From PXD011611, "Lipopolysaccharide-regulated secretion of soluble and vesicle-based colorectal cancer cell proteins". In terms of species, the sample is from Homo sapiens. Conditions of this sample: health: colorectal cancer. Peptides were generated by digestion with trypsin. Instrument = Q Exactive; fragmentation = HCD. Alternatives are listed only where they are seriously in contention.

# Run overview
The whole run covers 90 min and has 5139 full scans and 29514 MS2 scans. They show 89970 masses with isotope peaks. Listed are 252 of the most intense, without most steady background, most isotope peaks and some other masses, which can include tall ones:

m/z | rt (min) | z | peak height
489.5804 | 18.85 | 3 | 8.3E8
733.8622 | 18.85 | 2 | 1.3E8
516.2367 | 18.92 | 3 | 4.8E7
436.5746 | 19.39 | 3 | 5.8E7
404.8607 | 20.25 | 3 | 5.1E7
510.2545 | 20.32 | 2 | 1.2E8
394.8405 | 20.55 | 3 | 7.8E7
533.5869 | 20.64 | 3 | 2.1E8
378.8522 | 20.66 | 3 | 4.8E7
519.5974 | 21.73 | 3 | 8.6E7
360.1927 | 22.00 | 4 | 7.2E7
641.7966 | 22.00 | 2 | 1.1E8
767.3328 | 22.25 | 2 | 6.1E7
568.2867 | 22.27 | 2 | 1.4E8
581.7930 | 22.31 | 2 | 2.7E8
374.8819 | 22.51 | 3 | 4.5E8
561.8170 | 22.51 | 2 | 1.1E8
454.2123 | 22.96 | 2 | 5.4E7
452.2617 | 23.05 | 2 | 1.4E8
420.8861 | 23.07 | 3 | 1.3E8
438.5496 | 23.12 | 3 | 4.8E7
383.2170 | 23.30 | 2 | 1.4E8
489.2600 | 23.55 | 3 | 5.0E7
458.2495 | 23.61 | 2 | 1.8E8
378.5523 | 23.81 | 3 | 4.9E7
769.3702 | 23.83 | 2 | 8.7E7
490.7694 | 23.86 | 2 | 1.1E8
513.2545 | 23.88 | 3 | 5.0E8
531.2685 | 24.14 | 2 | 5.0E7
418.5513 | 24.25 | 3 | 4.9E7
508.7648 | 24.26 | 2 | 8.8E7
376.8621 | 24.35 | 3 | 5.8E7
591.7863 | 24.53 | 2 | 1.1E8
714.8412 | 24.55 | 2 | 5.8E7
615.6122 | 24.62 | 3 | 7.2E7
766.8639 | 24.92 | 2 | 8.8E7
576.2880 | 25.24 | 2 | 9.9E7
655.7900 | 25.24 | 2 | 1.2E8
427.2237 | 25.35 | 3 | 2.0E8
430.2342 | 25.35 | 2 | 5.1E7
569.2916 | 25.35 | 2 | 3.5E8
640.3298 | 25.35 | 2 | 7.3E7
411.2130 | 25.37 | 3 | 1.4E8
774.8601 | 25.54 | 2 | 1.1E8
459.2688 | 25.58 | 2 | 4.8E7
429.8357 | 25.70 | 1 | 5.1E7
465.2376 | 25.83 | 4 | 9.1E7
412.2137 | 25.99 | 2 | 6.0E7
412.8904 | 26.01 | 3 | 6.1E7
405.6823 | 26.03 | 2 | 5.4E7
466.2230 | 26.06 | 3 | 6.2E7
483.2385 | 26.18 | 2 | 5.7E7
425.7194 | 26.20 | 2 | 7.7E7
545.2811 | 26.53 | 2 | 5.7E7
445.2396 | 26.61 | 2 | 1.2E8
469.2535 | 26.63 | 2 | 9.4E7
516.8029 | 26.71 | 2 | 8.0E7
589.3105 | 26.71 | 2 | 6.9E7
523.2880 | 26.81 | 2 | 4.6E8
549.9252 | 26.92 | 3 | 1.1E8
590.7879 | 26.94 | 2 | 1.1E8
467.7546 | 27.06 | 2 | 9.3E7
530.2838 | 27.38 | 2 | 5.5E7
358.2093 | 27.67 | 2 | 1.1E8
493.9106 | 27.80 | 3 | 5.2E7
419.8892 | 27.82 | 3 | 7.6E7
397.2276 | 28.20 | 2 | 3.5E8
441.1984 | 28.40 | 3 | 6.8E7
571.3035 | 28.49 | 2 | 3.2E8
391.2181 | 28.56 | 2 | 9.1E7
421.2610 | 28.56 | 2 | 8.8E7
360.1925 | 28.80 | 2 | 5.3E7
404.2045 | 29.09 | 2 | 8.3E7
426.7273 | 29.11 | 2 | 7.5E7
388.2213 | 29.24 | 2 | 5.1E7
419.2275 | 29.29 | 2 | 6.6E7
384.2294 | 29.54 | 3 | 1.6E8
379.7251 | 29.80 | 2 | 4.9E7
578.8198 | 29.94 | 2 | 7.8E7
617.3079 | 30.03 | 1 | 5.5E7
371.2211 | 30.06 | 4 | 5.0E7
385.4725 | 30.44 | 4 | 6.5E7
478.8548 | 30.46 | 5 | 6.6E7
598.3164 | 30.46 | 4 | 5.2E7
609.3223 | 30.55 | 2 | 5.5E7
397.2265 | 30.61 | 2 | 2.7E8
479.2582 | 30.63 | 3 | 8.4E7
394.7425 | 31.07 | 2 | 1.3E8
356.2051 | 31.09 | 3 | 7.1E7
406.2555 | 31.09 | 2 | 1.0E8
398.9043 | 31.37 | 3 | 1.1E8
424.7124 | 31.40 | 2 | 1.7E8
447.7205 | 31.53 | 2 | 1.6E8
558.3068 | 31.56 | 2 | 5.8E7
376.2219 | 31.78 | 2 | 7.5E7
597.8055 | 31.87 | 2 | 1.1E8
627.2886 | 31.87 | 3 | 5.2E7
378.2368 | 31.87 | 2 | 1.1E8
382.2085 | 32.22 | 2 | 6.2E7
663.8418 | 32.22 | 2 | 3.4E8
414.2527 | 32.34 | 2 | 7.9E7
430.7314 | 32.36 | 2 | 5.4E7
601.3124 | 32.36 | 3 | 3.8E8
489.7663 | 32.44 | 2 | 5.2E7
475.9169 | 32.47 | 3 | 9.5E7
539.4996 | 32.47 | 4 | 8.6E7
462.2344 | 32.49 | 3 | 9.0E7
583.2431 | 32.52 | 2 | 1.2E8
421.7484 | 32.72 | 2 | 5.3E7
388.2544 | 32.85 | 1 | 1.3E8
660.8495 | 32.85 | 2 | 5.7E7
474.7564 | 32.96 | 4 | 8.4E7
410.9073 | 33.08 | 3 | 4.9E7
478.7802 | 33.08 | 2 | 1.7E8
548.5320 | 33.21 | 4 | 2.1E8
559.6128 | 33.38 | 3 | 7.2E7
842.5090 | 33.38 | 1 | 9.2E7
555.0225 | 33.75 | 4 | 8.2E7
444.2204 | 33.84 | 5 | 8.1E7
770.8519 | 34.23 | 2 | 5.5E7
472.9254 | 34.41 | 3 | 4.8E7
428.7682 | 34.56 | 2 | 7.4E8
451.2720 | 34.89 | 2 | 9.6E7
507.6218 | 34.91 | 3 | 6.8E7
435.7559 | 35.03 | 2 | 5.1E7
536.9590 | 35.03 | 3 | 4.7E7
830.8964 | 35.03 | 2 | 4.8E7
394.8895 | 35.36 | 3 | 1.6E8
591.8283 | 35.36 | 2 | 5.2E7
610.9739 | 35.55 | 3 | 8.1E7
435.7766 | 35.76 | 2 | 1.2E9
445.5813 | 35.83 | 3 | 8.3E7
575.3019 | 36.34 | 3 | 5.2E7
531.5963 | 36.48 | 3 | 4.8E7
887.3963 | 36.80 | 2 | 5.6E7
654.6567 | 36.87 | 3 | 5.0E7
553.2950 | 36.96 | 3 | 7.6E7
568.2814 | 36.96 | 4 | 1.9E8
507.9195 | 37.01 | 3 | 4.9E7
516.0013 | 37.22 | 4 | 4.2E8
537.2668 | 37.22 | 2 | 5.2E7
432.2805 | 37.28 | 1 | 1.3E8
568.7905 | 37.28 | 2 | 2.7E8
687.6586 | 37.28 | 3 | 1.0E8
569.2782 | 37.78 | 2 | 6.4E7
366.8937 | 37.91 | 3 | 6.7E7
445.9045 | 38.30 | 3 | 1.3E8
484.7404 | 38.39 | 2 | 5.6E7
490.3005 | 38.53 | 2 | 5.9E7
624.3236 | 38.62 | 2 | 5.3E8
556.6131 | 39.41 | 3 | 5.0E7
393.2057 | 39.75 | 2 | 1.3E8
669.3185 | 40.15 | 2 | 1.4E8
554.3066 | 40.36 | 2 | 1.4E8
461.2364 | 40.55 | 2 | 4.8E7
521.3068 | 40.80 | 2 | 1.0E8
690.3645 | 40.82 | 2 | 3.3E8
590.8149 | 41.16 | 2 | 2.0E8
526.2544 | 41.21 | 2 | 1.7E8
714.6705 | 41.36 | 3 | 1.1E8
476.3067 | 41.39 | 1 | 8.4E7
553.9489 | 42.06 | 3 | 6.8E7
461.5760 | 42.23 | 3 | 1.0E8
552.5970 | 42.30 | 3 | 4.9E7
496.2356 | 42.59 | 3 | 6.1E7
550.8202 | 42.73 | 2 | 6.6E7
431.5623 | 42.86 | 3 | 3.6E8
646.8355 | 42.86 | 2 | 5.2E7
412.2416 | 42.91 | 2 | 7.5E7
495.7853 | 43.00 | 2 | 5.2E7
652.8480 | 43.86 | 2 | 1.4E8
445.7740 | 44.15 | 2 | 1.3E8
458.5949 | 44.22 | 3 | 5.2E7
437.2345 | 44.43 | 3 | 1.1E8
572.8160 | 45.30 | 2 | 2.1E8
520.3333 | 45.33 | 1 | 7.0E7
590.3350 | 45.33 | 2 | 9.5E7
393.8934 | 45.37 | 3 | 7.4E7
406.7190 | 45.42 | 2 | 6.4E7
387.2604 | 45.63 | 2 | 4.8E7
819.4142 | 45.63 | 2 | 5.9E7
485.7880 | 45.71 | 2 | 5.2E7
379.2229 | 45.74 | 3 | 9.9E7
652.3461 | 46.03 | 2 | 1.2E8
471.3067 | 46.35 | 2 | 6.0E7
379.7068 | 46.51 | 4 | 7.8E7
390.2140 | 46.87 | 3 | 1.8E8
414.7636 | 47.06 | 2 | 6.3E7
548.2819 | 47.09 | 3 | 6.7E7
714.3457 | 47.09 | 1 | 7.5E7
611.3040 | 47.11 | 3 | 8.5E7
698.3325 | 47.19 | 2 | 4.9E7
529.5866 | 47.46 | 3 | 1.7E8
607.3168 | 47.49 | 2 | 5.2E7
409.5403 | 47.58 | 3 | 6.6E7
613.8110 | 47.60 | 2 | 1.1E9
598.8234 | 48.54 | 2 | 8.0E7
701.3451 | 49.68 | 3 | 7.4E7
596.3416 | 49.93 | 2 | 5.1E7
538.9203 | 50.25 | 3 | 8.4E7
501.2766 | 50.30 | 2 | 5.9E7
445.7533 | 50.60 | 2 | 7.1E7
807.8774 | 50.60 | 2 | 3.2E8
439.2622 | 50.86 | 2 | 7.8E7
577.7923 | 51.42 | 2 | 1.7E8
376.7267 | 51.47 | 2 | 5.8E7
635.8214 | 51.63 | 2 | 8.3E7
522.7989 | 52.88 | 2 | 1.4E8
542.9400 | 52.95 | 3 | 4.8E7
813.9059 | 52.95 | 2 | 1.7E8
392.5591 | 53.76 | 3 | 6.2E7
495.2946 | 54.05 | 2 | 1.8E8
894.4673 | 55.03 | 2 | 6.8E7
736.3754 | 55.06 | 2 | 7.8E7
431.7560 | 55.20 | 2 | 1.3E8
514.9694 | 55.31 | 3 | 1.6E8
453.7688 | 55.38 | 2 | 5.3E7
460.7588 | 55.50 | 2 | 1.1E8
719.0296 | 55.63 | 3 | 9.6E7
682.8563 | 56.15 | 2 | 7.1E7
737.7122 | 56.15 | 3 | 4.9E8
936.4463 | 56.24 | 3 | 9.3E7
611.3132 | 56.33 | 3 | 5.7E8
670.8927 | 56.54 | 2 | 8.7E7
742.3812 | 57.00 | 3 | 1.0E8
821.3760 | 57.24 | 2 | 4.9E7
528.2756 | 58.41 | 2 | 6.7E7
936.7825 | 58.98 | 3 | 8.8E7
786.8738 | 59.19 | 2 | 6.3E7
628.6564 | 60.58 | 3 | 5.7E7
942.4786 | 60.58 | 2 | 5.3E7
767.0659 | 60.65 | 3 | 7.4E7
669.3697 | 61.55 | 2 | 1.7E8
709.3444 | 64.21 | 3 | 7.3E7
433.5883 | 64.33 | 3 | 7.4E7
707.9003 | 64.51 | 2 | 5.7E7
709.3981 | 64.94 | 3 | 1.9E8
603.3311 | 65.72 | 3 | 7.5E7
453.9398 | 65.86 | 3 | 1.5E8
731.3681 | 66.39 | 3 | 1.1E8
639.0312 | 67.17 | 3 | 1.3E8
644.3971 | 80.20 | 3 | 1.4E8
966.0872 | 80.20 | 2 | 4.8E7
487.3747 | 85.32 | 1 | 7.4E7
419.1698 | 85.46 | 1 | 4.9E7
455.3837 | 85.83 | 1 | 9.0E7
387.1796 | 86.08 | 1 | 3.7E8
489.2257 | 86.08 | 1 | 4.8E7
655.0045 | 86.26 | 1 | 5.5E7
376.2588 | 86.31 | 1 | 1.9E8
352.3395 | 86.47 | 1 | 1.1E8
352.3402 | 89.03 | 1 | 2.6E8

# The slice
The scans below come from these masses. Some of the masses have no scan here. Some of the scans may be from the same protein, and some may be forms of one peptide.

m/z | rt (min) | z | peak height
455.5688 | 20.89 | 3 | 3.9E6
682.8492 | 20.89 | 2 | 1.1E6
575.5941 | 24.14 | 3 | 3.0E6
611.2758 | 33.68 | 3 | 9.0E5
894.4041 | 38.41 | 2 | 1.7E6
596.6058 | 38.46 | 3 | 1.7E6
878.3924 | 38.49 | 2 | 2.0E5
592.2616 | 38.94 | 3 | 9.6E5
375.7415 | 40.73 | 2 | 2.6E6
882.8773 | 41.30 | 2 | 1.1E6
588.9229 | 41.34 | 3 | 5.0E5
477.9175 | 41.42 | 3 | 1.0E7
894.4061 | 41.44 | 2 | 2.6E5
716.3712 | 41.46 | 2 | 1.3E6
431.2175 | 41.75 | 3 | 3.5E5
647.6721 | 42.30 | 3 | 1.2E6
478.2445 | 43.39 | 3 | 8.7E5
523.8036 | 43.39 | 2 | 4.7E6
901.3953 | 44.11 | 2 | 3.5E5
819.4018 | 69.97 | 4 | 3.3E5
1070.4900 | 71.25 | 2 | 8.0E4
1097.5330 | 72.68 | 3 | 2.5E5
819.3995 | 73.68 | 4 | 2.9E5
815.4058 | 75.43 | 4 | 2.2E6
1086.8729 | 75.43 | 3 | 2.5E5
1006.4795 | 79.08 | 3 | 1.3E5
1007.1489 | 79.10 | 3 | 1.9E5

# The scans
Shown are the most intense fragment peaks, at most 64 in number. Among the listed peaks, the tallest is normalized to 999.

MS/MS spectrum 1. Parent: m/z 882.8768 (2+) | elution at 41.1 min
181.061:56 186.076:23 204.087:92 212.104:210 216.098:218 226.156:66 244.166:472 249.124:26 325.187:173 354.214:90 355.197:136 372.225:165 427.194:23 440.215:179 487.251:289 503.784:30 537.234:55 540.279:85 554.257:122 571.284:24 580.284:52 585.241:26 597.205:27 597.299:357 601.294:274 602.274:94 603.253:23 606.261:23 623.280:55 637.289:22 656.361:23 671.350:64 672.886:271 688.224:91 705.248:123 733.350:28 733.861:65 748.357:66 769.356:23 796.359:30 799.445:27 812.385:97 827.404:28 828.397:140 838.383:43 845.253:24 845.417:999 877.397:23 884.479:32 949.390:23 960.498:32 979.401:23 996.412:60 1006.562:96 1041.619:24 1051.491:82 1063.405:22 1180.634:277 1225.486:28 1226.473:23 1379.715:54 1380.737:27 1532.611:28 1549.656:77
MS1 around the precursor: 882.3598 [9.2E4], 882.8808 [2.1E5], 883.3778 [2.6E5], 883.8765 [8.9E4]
Best match: SQPNLDNC[Trioxidation]PFNDQPK
Probability: 90%
From: Cystatin-D (CST5, P28325)
Labelled peaks:
internal-PN 212.104
b2+ 216.098
y2-H2O+ 226.156
y2+ 244.166
internal-PNL 325.187
y3-H2O+ 354.214
y3-NH3+ 355.197
y3+ 372.225
b4+ 427.194
internal-PNLD 440.215
y4+ 487.251
b5+ 540.279
internal-PNLDN 554.257
y5+ 601.294
b6-H2O+ 637.289
internal-PNLDNC[Trioxidation] 705.248
y6+ 748.357
b7+ 769.356
y7-H2O+ 827.404
y7-NH3+ 828.397
y7+ 845.417
y8+ 996.412
y10+ 1225.486
y13+ 1549.656

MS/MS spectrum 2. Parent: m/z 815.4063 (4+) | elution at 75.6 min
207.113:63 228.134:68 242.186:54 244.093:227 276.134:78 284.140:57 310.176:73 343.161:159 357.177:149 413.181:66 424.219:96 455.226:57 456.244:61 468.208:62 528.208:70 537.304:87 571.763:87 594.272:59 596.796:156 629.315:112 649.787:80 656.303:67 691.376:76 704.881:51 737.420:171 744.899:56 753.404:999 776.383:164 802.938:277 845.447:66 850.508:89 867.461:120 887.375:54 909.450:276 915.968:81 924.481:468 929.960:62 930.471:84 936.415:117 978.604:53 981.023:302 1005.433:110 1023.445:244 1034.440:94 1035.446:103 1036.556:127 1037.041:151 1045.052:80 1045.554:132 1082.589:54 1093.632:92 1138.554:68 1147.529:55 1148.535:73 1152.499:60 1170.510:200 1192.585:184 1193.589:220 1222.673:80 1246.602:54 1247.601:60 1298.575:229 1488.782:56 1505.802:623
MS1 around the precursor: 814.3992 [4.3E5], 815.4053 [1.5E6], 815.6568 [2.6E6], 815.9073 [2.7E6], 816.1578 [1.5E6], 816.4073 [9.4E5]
Best match: LKEEEFC[Carbamidomethyl]SFQINEVPWEDKISILNYK
Probability: 99%
From: Cystatin-D (CST5, P28325)
Labelled peaks:
internal-IN 228.134
b2+ 242.186
internal-NE 244.093
internal-FQ 276.134
internal-PW 284.140
y2+ 310.176
internal-NEV 343.161
internal-INE 357.177
internal-PWE 413.181
y3+ 424.219
internal-INEV 456.244
internal-PWED 528.208
y4+ 537.304
b5+ 629.315
b10++ 649.787
internal-PWEDK 656.303
y11++ 704.881
y6+ 737.420
y12++ 753.404
b6+ 776.383
y13++ 802.938
y7+ 850.508
y14++ 867.461
y15-NH3++ 915.968
y15++ 924.481
b7+ 936.415
y8+ 978.604
y16++ 981.023
b8-H2O+ 1005.433
b8+ 1023.445
y17++ 1045.052
y17++ isotope 1045.554
y9+ 1093.632
b9-H2O+ 1152.499
b9+ 1170.510
y10+ 1222.673
b10+ 1298.575
y12-NH3+ 1488.782
y12+ 1505.802

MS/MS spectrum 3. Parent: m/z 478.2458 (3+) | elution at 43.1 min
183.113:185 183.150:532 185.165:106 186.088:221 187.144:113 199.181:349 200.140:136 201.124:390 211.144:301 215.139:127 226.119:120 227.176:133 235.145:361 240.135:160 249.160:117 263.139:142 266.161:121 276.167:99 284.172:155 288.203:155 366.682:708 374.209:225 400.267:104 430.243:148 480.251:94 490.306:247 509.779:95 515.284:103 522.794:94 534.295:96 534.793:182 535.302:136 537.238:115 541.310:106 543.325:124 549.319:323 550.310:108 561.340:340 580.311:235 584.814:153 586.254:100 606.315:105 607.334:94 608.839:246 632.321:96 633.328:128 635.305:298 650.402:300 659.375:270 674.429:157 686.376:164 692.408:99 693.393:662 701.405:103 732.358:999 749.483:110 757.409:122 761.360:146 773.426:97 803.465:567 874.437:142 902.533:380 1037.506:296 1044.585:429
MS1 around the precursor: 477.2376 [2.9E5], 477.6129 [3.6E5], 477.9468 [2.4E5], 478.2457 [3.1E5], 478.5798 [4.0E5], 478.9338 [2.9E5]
Best match: GQPIYIQ[Deamidated]FSNHK
Probability: 80%
Runners-up: GQPIYIQFSN[Deamidated]HK, probability 5%
Too few site-determining ions to place the modification firmly.
From: Polypyrimidine tract-binding protein 1 (PTBP1, P26599)
Labelled peaks for the first candidate:
b2+ 186.088
y2-H2O+ 266.161
y2+ 284.172
y5+ 632.321
b11-NH3++ 635.305
y6+ 761.360
y7+ 874.437
y8+ 1037.506

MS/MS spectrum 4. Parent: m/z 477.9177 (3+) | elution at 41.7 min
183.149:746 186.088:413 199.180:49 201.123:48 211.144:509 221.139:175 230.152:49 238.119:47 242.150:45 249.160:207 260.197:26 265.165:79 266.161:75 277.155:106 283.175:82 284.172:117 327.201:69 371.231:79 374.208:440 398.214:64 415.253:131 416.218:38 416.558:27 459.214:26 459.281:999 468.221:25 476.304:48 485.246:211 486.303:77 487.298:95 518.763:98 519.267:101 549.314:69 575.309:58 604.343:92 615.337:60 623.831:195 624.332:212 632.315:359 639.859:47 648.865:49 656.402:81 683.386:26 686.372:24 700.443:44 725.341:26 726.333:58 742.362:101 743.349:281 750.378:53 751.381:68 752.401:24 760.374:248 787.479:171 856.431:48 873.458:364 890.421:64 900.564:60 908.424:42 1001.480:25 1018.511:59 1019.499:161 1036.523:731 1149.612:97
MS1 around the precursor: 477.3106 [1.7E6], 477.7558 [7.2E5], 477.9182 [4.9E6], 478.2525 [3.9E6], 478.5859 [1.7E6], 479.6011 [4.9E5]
Best match: GQPIYIQFSNHK
Probability: 99%
From: Polypyrimidine tract-binding protein 1 (PTBP1, P26599)
Labelled peaks:
b2+ 186.088
y2-H2O+ 266.161
y2+ 284.172
internal-PIY 374.208
y3+ 398.214
y4-NH3+ 468.221
y4+ 485.246
y8++ 518.763
y8++ isotope 519.267
y9++ 575.309
y10++ 623.831
y10++ isotope 624.332
y5+ 632.315
y6-H2O+ 742.362
y6-NH3+ 743.349
y6+ 760.374
y7-NH3+ 856.431
y7+ 873.458
y8-H2O+ 1018.511
y8-NH3+ 1019.499
y8+ 1036.523
y9+ 1149.612

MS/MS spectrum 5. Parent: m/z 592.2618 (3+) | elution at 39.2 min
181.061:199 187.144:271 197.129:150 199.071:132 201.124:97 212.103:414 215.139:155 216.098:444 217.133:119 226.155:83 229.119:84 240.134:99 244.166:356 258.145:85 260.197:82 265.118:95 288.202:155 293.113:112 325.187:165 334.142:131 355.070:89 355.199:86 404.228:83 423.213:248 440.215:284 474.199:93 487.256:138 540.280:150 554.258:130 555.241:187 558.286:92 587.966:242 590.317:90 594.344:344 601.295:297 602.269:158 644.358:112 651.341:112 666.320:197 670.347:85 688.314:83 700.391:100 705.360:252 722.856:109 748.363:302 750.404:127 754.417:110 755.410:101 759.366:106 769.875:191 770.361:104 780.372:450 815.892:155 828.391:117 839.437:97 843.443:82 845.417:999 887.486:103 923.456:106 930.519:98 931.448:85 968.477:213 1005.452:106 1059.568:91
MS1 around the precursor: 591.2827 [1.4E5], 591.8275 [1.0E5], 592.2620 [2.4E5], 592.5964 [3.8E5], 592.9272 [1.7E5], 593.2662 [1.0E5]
Against scan 1, the neutral mass is about 10.02 Da heavier. The peaks in common include scan 1's b2+, b5+, y2+, y4+, y5+, y6+ and y7+.
Best match: SQPNLDN[Deamidated]C[Carbamidomethyl]PFNDQPK
Probability: 75%
Runners-up: SQPN[Deamidated]LDNC[Carbamidomethyl]PFNDQPK, probability 20%
Too few site-determining ions to place the modification firmly.
From: Cystatin-D (CST5, P28325)
Labelled peaks for the first candidate:
b2-NH3+ 199.071
b2+ 216.098
y2-H2O+ 226.155
y2+ 244.166
internal-PNL 325.187
y3-NH3+ 355.199
y7++ 423.213
internal-PNLD 440.215
internal-PFND 474.199
y4+ 487.256
b5+ 540.280
internal-PNLDN[Deamidated] 555.241
y5+ 601.295
y6+ 748.363
y7-NH3+ 828.391
y7+ 845.417
y8+ 1005.452

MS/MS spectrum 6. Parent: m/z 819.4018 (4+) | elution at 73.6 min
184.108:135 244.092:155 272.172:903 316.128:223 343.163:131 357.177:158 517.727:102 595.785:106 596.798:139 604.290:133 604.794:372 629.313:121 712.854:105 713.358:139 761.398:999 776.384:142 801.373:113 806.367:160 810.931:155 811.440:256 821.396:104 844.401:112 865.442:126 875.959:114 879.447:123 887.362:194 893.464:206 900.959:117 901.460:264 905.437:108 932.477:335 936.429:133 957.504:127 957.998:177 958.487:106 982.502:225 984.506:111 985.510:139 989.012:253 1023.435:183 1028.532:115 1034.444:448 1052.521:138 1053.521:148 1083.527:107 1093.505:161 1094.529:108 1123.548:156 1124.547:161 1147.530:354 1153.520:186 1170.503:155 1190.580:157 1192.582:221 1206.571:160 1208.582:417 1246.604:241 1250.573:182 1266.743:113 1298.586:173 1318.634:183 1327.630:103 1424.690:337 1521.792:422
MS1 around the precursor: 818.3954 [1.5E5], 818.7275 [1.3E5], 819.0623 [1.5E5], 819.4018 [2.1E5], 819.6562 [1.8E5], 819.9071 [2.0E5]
Best match: LKEEEFC[Carbamidomethyl]SFQINEVPW[Oxidation]EDKISILNYK
Probability: 35%
From: Cystatin-D (CST5, P28325), if the peptide is right
Labelled peaks:
internal-NEV 343.163
internal-INE 357.177
b5+ 629.313
y12++ 761.398
b6+ 776.384
y13++ 810.931
y13++ isotope 811.440
y15++ 932.477
b7+ 936.429
y16++ 989.012
b8+ 1023.435
b9+ 1170.503
b10+ 1298.586
y12+ 1521.792

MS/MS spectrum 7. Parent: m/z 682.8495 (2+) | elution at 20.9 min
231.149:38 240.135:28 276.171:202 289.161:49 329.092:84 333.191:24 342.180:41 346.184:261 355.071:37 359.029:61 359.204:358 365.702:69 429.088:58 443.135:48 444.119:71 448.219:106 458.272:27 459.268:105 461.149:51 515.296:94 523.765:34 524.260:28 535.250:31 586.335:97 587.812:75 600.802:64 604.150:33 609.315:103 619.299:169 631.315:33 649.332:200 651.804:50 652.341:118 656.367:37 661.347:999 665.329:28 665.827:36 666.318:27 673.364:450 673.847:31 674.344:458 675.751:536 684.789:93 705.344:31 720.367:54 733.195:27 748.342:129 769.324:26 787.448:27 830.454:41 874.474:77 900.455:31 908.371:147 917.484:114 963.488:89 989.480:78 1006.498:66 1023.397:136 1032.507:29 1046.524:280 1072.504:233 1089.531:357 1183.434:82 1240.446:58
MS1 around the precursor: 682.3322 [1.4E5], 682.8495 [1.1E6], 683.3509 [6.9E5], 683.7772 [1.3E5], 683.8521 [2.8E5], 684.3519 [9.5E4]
Best match: FKGDSR[Deamidated]SAGVPSR
Probability: 90%
From: Polypyrimidine tract-binding protein 1 (PTBP1, P26599)
Labelled peaks:
b2+ 276.171
b3+ 333.191
y3-NH3+ 342.180
y3+ 359.204
b4+ 448.219
y4+ 458.272
y5+ 515.296
b5+ 535.250
y6+ 586.335
y12-NH3++ 600.802
y12++ 609.315
y7+ 673.364
p-H2O++ 673.847
p-NH3++ 674.344
y8+ 830.454
y9-NH3+ 900.455
y9+ 917.484
b10-NH3+ 989.480
b10+ 1006.498
y10+ 1032.507
y11-NH3+ 1072.504
y11+ 1089.531

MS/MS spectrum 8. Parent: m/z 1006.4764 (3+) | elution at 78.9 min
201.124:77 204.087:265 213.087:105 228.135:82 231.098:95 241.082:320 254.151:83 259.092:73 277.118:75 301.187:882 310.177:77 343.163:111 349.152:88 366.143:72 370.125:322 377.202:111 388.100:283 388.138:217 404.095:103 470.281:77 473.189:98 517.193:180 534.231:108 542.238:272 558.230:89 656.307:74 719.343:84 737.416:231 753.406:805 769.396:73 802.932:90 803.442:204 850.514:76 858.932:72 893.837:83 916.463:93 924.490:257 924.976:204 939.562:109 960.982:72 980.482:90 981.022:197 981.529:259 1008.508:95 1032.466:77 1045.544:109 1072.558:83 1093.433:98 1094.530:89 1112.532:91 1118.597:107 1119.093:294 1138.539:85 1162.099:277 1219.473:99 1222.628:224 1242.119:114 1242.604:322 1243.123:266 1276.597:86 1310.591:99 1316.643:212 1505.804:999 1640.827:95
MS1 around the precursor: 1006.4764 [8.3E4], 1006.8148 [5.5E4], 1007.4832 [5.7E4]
Against scan 2, the neutral mass is about 241.19 Da lighter. Recurring here: scan 2's y2+, y6+, y7+, y12+, y12++, y13++, y15++ and y16++.
Best match: EEEFC[Carbamidomethyl]SFQINEVPWEDKISILNYK
Probability: 99%
From: Cystatin-D (CST5, P28325)
Labelled peaks:
internal-IS 201.124
internal-IN 228.135
a2+ 231.098
b2-H2O+ 241.082
b2+ 259.092
internal-EF 277.118
y2+ 310.177
internal-NEV 343.163
b3-H2O+ 370.125
b3+ 388.138
b4-H2O+ 517.193
internal-PWEDK 656.307
y6+ 737.416
y12++ 753.406
y13++ 802.932
y7+ 850.514
y14-NH3++ 858.932
y15++ 924.490
y16++ 981.022
y16++ isotope 981.529
y18++ 1118.597
y19++ 1162.099
y20++ 1242.119
y12+ 1505.804

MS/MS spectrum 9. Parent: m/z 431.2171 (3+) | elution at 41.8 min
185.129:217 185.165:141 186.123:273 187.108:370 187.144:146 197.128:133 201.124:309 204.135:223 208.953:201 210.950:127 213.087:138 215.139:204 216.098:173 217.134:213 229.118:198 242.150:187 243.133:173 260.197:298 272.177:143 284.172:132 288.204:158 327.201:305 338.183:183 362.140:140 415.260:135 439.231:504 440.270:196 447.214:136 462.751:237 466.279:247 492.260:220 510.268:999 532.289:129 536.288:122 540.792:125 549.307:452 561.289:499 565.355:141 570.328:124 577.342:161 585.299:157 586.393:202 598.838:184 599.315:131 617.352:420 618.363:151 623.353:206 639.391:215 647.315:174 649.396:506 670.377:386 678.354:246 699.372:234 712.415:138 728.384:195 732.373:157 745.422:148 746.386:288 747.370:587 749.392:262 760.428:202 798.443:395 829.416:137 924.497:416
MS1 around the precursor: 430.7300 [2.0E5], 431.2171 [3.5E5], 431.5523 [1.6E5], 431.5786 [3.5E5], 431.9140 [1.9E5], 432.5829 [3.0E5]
Best match: ALDVM[Oxidation]VS[Formyl]TFHK
Probability: 40%
From: Protein S100-A4 (S100A4, P26447), if the peptide is right
Labelled peaks:
b2+ 185.129
y2+ 284.172
y7++ 447.214
y4+ 532.289
y5+ 647.315
y6+ 746.386

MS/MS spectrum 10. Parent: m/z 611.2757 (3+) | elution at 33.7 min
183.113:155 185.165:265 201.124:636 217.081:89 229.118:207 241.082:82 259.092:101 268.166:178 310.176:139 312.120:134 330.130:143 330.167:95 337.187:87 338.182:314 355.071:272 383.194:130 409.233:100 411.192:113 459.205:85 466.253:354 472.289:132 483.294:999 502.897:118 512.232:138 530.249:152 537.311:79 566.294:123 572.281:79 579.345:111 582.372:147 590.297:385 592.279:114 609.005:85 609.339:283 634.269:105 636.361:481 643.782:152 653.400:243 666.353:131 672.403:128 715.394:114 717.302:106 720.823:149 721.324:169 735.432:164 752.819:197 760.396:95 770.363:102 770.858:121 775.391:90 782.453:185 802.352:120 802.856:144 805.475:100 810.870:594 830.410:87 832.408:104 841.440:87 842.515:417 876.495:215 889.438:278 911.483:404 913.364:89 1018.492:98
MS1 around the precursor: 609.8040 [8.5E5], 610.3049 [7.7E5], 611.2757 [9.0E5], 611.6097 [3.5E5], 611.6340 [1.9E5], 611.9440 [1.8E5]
Best match: EVVAM[Oxidation]DC[Carbamidomethyl]EM[Oxidation]VGLGPHR
Probability: 99%
From: Interferon-stimulated gene 20 kDa protein (ISG20, Q96AZ6)
Labelled peaks:
a2+ 201.124
b2+ 229.118
internal-LGP 268.166
b3-H2O+ 310.176
y3+ 409.233
y4+ 466.253
y5+ 579.345
y6+ 636.361
y11++ 643.782
y12++ 717.302
y13-CH4SO++ 720.823
y13-CH4SO++ isotope 721.324
y7+ 735.432
y13++ 752.819
y14++ 802.352
y14++ isotope 802.856

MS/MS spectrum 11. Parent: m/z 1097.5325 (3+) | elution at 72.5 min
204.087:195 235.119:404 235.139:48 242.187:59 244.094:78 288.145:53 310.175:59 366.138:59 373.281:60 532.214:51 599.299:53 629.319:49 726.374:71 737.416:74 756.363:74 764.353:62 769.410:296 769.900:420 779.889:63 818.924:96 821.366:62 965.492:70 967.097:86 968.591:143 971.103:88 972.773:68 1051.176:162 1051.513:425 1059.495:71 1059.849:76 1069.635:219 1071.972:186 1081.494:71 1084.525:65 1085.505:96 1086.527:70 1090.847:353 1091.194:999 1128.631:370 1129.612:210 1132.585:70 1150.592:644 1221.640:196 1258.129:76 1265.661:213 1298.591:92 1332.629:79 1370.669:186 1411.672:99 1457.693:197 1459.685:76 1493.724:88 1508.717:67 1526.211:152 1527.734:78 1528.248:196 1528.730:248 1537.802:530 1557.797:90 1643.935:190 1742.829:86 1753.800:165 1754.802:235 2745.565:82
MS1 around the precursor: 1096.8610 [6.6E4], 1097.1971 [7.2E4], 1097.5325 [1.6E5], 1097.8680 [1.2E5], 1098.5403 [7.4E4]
Best match: LKEEEFC[Carbamidomethyl]SFQINEVPW[Dioxidation]EDKISILNYK
Probability: 35%
From: Cystatin-D (CST5, P28325), if the peptide is right
Labelled peaks:
b2+ 242.187
y2+ 310.175
b5+ 629.319
y6+ 737.416
y12++ 769.410
y13++ 818.924
y25+++ 1059.849
y20++ 1258.129
b10+ 1298.591
b11+ 1411.672
y12+ 1537.802
b14+ 1753.800
b14+ isotope 1754.802

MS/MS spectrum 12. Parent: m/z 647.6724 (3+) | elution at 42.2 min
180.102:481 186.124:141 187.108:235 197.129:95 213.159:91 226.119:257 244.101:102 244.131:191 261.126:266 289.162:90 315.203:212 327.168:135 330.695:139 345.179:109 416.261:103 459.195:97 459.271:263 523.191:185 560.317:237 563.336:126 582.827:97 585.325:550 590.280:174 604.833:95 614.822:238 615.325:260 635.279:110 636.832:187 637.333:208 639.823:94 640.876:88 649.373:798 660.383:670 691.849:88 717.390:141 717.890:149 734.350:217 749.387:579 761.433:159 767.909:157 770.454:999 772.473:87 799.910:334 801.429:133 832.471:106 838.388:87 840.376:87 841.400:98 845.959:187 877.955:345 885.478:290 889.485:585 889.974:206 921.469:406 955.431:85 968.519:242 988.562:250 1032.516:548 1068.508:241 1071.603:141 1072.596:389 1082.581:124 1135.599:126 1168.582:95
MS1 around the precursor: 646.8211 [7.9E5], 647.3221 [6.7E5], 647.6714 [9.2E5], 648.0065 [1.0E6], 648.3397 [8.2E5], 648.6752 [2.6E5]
Best match: VSGVTPQHM[Oxidation]VGATPFAVAR
Probability: 99%
From: Interferon-stimulated gene 20 kDa protein (ISG20, Q96AZ6)
Labelled peaks:
b2+ 187.108
b3-H2O+ 226.119
b3+ 244.131
internal-TPQ 327.168
y6++ 330.695
internal-SGVT 345.179
y4+ 416.261
y5+ 563.336
y12-CH4SO++ 604.833
y12++ 636.832
y12++ isotope 637.333
y6+ 660.383
y13-H2O++ 691.849
y14-CH4SO++ 717.390
y14-CH4SO++ isotope 717.890
y14++ 749.387
y7+ 761.433
y15-CH4SO++ 767.909
y15++ 799.910
y8+ 832.471
y17-CH4SO++ 845.959
y17++ 877.955
y9+ 889.485
y18++ 921.469
y10+ 988.562
y11-CH4SO+ 1071.603
y11+ 1135.599

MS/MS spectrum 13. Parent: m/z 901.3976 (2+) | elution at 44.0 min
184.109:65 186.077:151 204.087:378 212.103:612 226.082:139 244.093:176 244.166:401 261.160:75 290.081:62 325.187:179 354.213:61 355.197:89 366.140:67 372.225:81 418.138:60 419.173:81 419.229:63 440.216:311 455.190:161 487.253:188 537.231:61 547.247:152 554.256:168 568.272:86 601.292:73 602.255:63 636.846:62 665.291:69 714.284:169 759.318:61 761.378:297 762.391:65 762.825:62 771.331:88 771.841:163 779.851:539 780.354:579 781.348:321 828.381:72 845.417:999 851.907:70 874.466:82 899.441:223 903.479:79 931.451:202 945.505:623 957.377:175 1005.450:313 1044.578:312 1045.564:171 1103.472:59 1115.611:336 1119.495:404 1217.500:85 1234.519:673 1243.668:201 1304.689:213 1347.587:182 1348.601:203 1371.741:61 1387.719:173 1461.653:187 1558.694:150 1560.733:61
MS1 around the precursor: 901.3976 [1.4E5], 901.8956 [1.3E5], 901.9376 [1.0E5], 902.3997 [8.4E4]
Relative to scan 1, this peptide measures about 37.04 Da heavier. Recurring here: scan 1's y2+, y3+, y4+, y5+ and y7+.
Best match: [Formyl]-SQPNLDNC[Carbamidomethyl]PFNDQPK
Probability: 50%
Runners-up: S[Formyl]QPNLDNC[Carbamidomethyl]PFNDQPK, probability 40%
Too few site-determining ions to place the modification firmly.
From: Cystatin-D (CST5, P28325)
Labelled peaks for the first candidate:
internal-PN-CO 184.109
internal-PN 212.103
b2-H2O+ 226.082
b2+ 244.093
y2+ 244.166
internal-PNL 325.187
y3-H2O+ 354.213
y3-NH3+ 355.197
y3+ 372.225
internal-PNLD 440.216
b4+ 455.190
y4+ 487.253
internal-PNLDN 554.256
b5+ 568.272
y5+ 601.292
internal-PFNDQ 602.255
b6-H2O+ 665.291
internal-PNLDNC[Carbamidomethyl] 714.284
y13-NH3++ 771.331
y13++ 779.851
y13++ isotope 780.354
y7-NH3+ 828.381
y7+ 845.417
b8+ 957.377
y8+ 1005.450
y9+ 1119.495
y10-NH3+ 1217.500
y10+ 1234.519
y11+ 1347.587
y11+ isotope 1348.601
y12+ 1461.653
y13+ 1558.694

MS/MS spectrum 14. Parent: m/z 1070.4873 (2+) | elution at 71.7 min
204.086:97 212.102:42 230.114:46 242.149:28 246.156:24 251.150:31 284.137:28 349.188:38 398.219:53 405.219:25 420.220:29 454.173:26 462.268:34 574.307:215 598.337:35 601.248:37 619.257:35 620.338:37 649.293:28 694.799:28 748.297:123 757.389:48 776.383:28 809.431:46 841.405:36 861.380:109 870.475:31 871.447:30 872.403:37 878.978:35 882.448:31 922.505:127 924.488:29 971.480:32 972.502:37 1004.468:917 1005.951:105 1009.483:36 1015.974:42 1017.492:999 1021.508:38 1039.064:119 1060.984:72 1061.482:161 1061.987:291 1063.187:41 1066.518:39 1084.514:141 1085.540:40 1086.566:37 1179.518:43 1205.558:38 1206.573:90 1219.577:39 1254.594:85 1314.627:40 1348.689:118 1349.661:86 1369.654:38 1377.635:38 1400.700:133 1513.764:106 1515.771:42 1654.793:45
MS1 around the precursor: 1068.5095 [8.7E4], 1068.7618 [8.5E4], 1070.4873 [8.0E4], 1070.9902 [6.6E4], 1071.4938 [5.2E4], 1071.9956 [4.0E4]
Best match: unknown

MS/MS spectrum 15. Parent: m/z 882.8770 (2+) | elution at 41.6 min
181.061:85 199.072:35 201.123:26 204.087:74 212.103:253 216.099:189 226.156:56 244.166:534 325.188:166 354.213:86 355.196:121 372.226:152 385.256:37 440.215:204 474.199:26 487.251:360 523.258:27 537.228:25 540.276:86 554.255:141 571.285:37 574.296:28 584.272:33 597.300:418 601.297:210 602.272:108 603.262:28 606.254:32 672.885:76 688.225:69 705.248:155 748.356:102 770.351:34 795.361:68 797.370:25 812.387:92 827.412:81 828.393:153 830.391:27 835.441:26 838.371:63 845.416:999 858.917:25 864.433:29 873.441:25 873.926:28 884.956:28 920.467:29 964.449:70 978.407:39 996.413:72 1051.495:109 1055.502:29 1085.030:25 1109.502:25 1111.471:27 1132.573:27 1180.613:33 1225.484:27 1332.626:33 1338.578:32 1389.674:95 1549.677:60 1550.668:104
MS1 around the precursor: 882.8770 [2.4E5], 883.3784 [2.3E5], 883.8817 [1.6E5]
The same precursor as scan 1. Shared peaks include that scan's y3+, y4+, y5+, y6+, y7+, y8+, y10+ and y13+.
Best match: SQPNLDNC[Trioxidation]PFNDQPK
Probability: 90%
From: Cystatin-D (CST5, P28325)
Labelled peaks:
b2-NH3+ 199.072
internal-PN 212.103
b2+ 216.099
y2-H2O+ 226.156
y2+ 244.166
internal-PNL 325.188
y3-H2O+ 354.213
y3-NH3+ 355.196
y3+ 372.226
internal-PNLD 440.215
internal-PFND 474.199
y4+ 487.251
b5-NH3+ 523.258
b5+ 540.276
internal-PNLDN 554.255
y5-NH3+ 584.272
y5+ 601.297
y6+ 748.356
y7-H2O+ 827.412
y7-NH3+ 828.393
y7+ 845.416
y8-H2O+ 978.407
y8+ 996.413
y10+ 1225.484
y11+ 1338.578
y13+ 1549.677
y13+ isotope 1550.668

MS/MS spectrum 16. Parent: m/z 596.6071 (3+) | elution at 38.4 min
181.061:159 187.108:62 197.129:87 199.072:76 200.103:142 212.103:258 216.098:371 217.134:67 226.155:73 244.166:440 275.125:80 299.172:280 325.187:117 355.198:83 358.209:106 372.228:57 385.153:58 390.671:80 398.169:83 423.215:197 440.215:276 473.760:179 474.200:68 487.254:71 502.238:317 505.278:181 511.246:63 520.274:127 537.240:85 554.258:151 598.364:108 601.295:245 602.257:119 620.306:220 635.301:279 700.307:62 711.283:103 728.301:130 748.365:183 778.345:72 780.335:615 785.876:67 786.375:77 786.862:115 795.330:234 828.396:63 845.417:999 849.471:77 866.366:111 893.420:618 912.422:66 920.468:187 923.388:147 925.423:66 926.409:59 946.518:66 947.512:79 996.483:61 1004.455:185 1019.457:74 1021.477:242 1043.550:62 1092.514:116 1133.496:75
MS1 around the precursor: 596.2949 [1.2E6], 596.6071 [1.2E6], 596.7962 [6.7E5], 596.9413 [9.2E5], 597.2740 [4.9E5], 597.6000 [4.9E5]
Against scan 15, this peptide measures about 23.06 Da heavier. The peaks in common include scan 15's b2+, y2+, y3+, y4+, y5+, y6+ and y7+. Shifted by that mass: scan 15's y8+ to 1019.457.
Best match: SQPNLDNC[Propionamide]PFNDQPK
Probability: 90%
From: Cystatin-D (CST5, P28325)
Labelled peaks:
b2-NH3+ 199.072
b2+ 216.098
y2-H2O+ 226.155
y2+ 244.166
internal-PNL 325.187
y3-NH3+ 355.198
y3+ 372.228
y7++ 423.215
internal-PNLD 440.215
internal-PFND 474.200
y4+ 487.254
internal-PNLDN 554.258
y5+ 601.295
internal-PFNDQ 602.257
internal-PNLDNC[Propionamide] 728.301
y6+ 748.365
y13-NH3++ 778.345
y13++ 786.862
y7-NH3+ 828.396
y7+ 845.417
y8+ 1019.457
y9+ 1133.496

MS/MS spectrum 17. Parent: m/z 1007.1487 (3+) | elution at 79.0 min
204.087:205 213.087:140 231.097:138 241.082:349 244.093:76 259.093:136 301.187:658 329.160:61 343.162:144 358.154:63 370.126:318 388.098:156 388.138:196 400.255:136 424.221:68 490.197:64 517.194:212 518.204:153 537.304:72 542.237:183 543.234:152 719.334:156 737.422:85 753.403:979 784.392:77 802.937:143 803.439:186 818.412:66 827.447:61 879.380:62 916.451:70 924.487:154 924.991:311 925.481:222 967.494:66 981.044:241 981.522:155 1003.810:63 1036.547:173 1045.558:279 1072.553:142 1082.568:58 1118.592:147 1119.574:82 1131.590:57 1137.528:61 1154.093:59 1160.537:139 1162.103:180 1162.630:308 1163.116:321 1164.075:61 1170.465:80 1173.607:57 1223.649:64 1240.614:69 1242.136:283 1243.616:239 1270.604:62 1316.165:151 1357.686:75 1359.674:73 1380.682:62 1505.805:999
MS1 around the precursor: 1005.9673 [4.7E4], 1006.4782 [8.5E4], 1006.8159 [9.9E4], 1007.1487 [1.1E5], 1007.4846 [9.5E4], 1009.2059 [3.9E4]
Best match: EEEFC[Carbamidomethyl]SFQINEVPWEDKISILNYK as its M+2 isotope
Probability: 90%
From: Cystatin-D (CST5, P28325)
Labelled peaks:
a2+ 231.097
b2-H2O+ 241.082
internal-NE 244.093
b2+ 259.093
internal-NEV 343.162
b3-H2O+ 370.126
b3+ 388.138
y3+ 424.221
b4-H2O+ 517.194
y4+ 537.304
y6+ 737.422
y12++ 753.403
y13++ 802.937
y13++ isotope 803.439
y15++ 924.487
y15++ isotope 924.991
y17-NH3++ 1036.547
y18++ 1118.592
y19++ 1162.103
b9+ 1170.465
y20++ 1242.136
y12+ 1505.805

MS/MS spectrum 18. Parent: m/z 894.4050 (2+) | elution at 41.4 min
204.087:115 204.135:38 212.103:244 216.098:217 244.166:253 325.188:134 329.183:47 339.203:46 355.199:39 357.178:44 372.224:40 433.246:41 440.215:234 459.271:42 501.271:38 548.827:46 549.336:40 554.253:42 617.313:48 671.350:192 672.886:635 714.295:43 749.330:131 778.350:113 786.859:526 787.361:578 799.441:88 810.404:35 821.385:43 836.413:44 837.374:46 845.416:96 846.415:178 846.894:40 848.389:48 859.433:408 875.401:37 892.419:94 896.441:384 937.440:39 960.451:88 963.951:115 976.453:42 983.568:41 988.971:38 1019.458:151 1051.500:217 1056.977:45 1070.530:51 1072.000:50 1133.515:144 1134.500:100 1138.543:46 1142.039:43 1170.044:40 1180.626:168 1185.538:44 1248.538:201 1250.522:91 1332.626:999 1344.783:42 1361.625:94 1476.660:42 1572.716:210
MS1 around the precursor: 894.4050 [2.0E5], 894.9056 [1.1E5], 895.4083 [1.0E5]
Best match: none found

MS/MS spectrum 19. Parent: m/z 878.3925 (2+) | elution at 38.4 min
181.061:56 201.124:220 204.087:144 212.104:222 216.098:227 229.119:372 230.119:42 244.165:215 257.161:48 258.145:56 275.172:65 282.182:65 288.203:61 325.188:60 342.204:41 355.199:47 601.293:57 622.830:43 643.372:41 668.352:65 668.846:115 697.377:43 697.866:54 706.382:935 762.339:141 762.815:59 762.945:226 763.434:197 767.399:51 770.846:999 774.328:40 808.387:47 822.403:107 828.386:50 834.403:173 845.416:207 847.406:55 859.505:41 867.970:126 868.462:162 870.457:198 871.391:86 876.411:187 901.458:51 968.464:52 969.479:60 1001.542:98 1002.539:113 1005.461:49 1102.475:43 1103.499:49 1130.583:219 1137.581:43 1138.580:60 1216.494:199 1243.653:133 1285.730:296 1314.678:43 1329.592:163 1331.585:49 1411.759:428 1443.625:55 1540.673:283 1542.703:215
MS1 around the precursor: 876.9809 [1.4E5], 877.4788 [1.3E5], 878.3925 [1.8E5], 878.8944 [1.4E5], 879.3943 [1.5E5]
Compared with scan 1, the neutral mass is about 8.97 Da lighter. Shared peaks include that scan's b2+, y2+, y5+ and y7+. Moved by the same mass: that scan's y10+ to 1216.494, y13+ to 1540.673.
Best match: SQPNLD[Dehydrated]NC[Carbamidomethyl]PFNDQPK
Probability: 90%
From: Cystatin-D (CST5, P28325)
Labelled peaks:
b2+ 216.098
y2+ 244.165
internal-PNL 325.188
y3-NH3+ 355.199
y5+ 601.293
y13-NH3++ 762.339
y13++ 770.846
y7-NH3+ 828.386
y7+ 845.416
y8+ 1005.461
y9-NH3+ 1102.475
y10+ 1216.494
y11+ 1329.592
y12+ 1443.625
y13+ 1540.673

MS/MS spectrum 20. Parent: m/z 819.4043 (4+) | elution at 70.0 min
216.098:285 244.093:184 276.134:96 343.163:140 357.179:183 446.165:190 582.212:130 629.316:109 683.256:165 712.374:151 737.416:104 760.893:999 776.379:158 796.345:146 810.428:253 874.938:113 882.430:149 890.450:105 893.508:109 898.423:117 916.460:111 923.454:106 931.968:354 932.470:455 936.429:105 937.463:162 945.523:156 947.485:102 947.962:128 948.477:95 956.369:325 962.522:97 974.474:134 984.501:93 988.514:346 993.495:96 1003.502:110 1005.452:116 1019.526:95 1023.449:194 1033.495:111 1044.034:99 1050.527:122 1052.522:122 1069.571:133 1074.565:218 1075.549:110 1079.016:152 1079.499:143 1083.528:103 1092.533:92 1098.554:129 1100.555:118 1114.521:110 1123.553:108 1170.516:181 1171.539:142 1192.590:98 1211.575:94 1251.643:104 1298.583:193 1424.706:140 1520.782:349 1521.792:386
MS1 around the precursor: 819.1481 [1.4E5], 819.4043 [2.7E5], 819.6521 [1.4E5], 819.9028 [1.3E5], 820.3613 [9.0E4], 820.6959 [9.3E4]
Best match: LKEEEFC[Carbamidomethyl]SFQINEVPW[Oxidation]EDKISILNYK
Probability: 30%
From: Cystatin-D (CST5, P28325), if the peptide is right
Labelled peaks:
b5+ 629.316
y6+ 737.416
b6+ 776.379
y15++ 932.470
b7+ 936.429
b8-H2O+ 1005.452
b8+ 1023.449
y17-H2O++ 1044.034
b9+ 1170.516
b10+ 1298.583
y12+ 1521.792

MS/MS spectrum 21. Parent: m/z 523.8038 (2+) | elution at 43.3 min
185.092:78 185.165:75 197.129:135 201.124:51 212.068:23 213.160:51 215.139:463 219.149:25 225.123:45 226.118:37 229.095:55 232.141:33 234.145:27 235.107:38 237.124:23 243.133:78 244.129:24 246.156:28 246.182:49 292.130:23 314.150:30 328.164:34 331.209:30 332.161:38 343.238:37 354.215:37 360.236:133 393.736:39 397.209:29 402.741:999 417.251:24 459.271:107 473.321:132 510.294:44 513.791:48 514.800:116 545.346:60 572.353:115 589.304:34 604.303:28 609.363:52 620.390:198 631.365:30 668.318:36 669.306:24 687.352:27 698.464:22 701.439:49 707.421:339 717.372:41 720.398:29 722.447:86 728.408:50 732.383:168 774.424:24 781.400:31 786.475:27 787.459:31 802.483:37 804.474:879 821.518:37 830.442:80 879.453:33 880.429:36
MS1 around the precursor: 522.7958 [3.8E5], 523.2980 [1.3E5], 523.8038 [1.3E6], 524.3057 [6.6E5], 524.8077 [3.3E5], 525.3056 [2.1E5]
Best match: ELPSFLGKR
Probability: 99%
From: Protein S100-A4 (S100A4, P26447)
Labelled peaks:
internal-PS 185.092
a2+ 215.139
b2-H2O+ 225.123
internal-SF 235.107
b2+ 243.133
internal-PSF-H2O 314.150
internal-PSF 332.161
y6++ 354.215
y3+ 360.236
y7-H2O++ 393.736
y7++ 402.741
y4+ 473.321
p-H2O++ 514.800
y5+ 620.390
y6+ 707.421
y7+ 804.474

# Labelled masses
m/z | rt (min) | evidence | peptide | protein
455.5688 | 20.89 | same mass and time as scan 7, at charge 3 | FKGDSR[Deamidated]SAGVPSR | PTBP1
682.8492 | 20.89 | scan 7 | FKGDSR[Deamidated]SAGVPSR | PTBP1
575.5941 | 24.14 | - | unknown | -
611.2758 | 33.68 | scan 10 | EVVAM[Oxidation]DC[Carbamidomethyl]EM[Oxidation]VGLGPHR | ISG20
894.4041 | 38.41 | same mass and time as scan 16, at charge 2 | SQPNLDNC[Propionamide]PFNDQPK | CST5
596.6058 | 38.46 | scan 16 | SQPNLDNC[Propionamide]PFNDQPK | CST5
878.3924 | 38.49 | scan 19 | SQPNLD[Dehydrated]NC[Carbamidomethyl]PFNDQPK | CST5
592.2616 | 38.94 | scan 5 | SQPNLDN[Deamidated]C[Carbamidomethyl]PFNDQPK (site uncertain) | CST5
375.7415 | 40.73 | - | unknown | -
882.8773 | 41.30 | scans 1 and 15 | SQPNLDNC[Trioxidation]PFNDQPK | CST5
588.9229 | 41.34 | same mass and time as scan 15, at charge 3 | SQPNLDNC[Trioxidation]PFNDQPK | CST5
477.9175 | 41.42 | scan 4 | GQPIYIQFSNHK | PTBP1
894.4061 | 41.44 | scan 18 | unknown | -
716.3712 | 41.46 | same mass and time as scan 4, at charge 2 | GQPIYIQFSNHK | PTBP1
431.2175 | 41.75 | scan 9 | ALDVM[Oxidation]VS[Formyl]TFHK (only a guess) | S100A4, if the peptide is right
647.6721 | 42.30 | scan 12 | VSGVTPQHM[Oxidation]VGATPFAVAR | ISG20
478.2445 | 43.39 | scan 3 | GQPIYIQ[Deamidated]FSNHK (site uncertain) | PTBP1
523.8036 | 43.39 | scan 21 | ELPSFLGKR | S100A4
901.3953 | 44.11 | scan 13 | [Formyl]-SQPNLDNC[Carbamidomethyl]PFNDQPK (site uncertain) | CST5
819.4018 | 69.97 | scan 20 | LKEEEFC[Carbamidomethyl]SFQINEVPW[Oxidation]EDKISILNYK (only a guess) | CST5, if the peptide is right
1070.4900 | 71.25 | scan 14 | unknown | -
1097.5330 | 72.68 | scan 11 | LKEEEFC[Carbamidomethyl]SFQINEVPW[Dioxidation]EDKISILNYK (only a guess) | CST5, if the peptide is right
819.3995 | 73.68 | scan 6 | LKEEEFC[Carbamidomethyl]SFQINEVPW[Oxidation]EDKISILNYK (only a guess) | CST5, if the peptide is right
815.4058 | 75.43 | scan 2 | LKEEEFC[Carbamidomethyl]SFQINEVPWEDKISILNYK | CST5
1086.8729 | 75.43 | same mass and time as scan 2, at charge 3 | LKEEEFC[Carbamidomethyl]SFQINEVPWEDKISILNYK | CST5
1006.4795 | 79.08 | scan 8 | EEEFC[Carbamidomethyl]SFQINEVPWEDKISILNYK | CST5
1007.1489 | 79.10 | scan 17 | EEEFC[Carbamidomethyl]SFQINEVPWEDKISILNYK as its M+2 isotope | CST5

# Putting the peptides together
- Scans 1, 2, 5, 8, 13, 15, 16, 17 and 19: 3 peptides of Cystatin-D (CST5, P28325). These scans cover residues 98-138 of its 142 residues. Scans 6, 11 and 20 may belong here too.
- Scans 3, 4 and 7: 2 peptides of Polypyrimidine tract-binding protein 1 (PTBP1, P26599). These scans cover residues 47-59 and 123-134 of its 557 residues.
- Scans 10 and 12: 2 peptides of Interferon-stimulated gene 20 kDa protein (ISG20, Q96AZ6). These scans cover residues 6-21 and 56-74 of its 181 residues.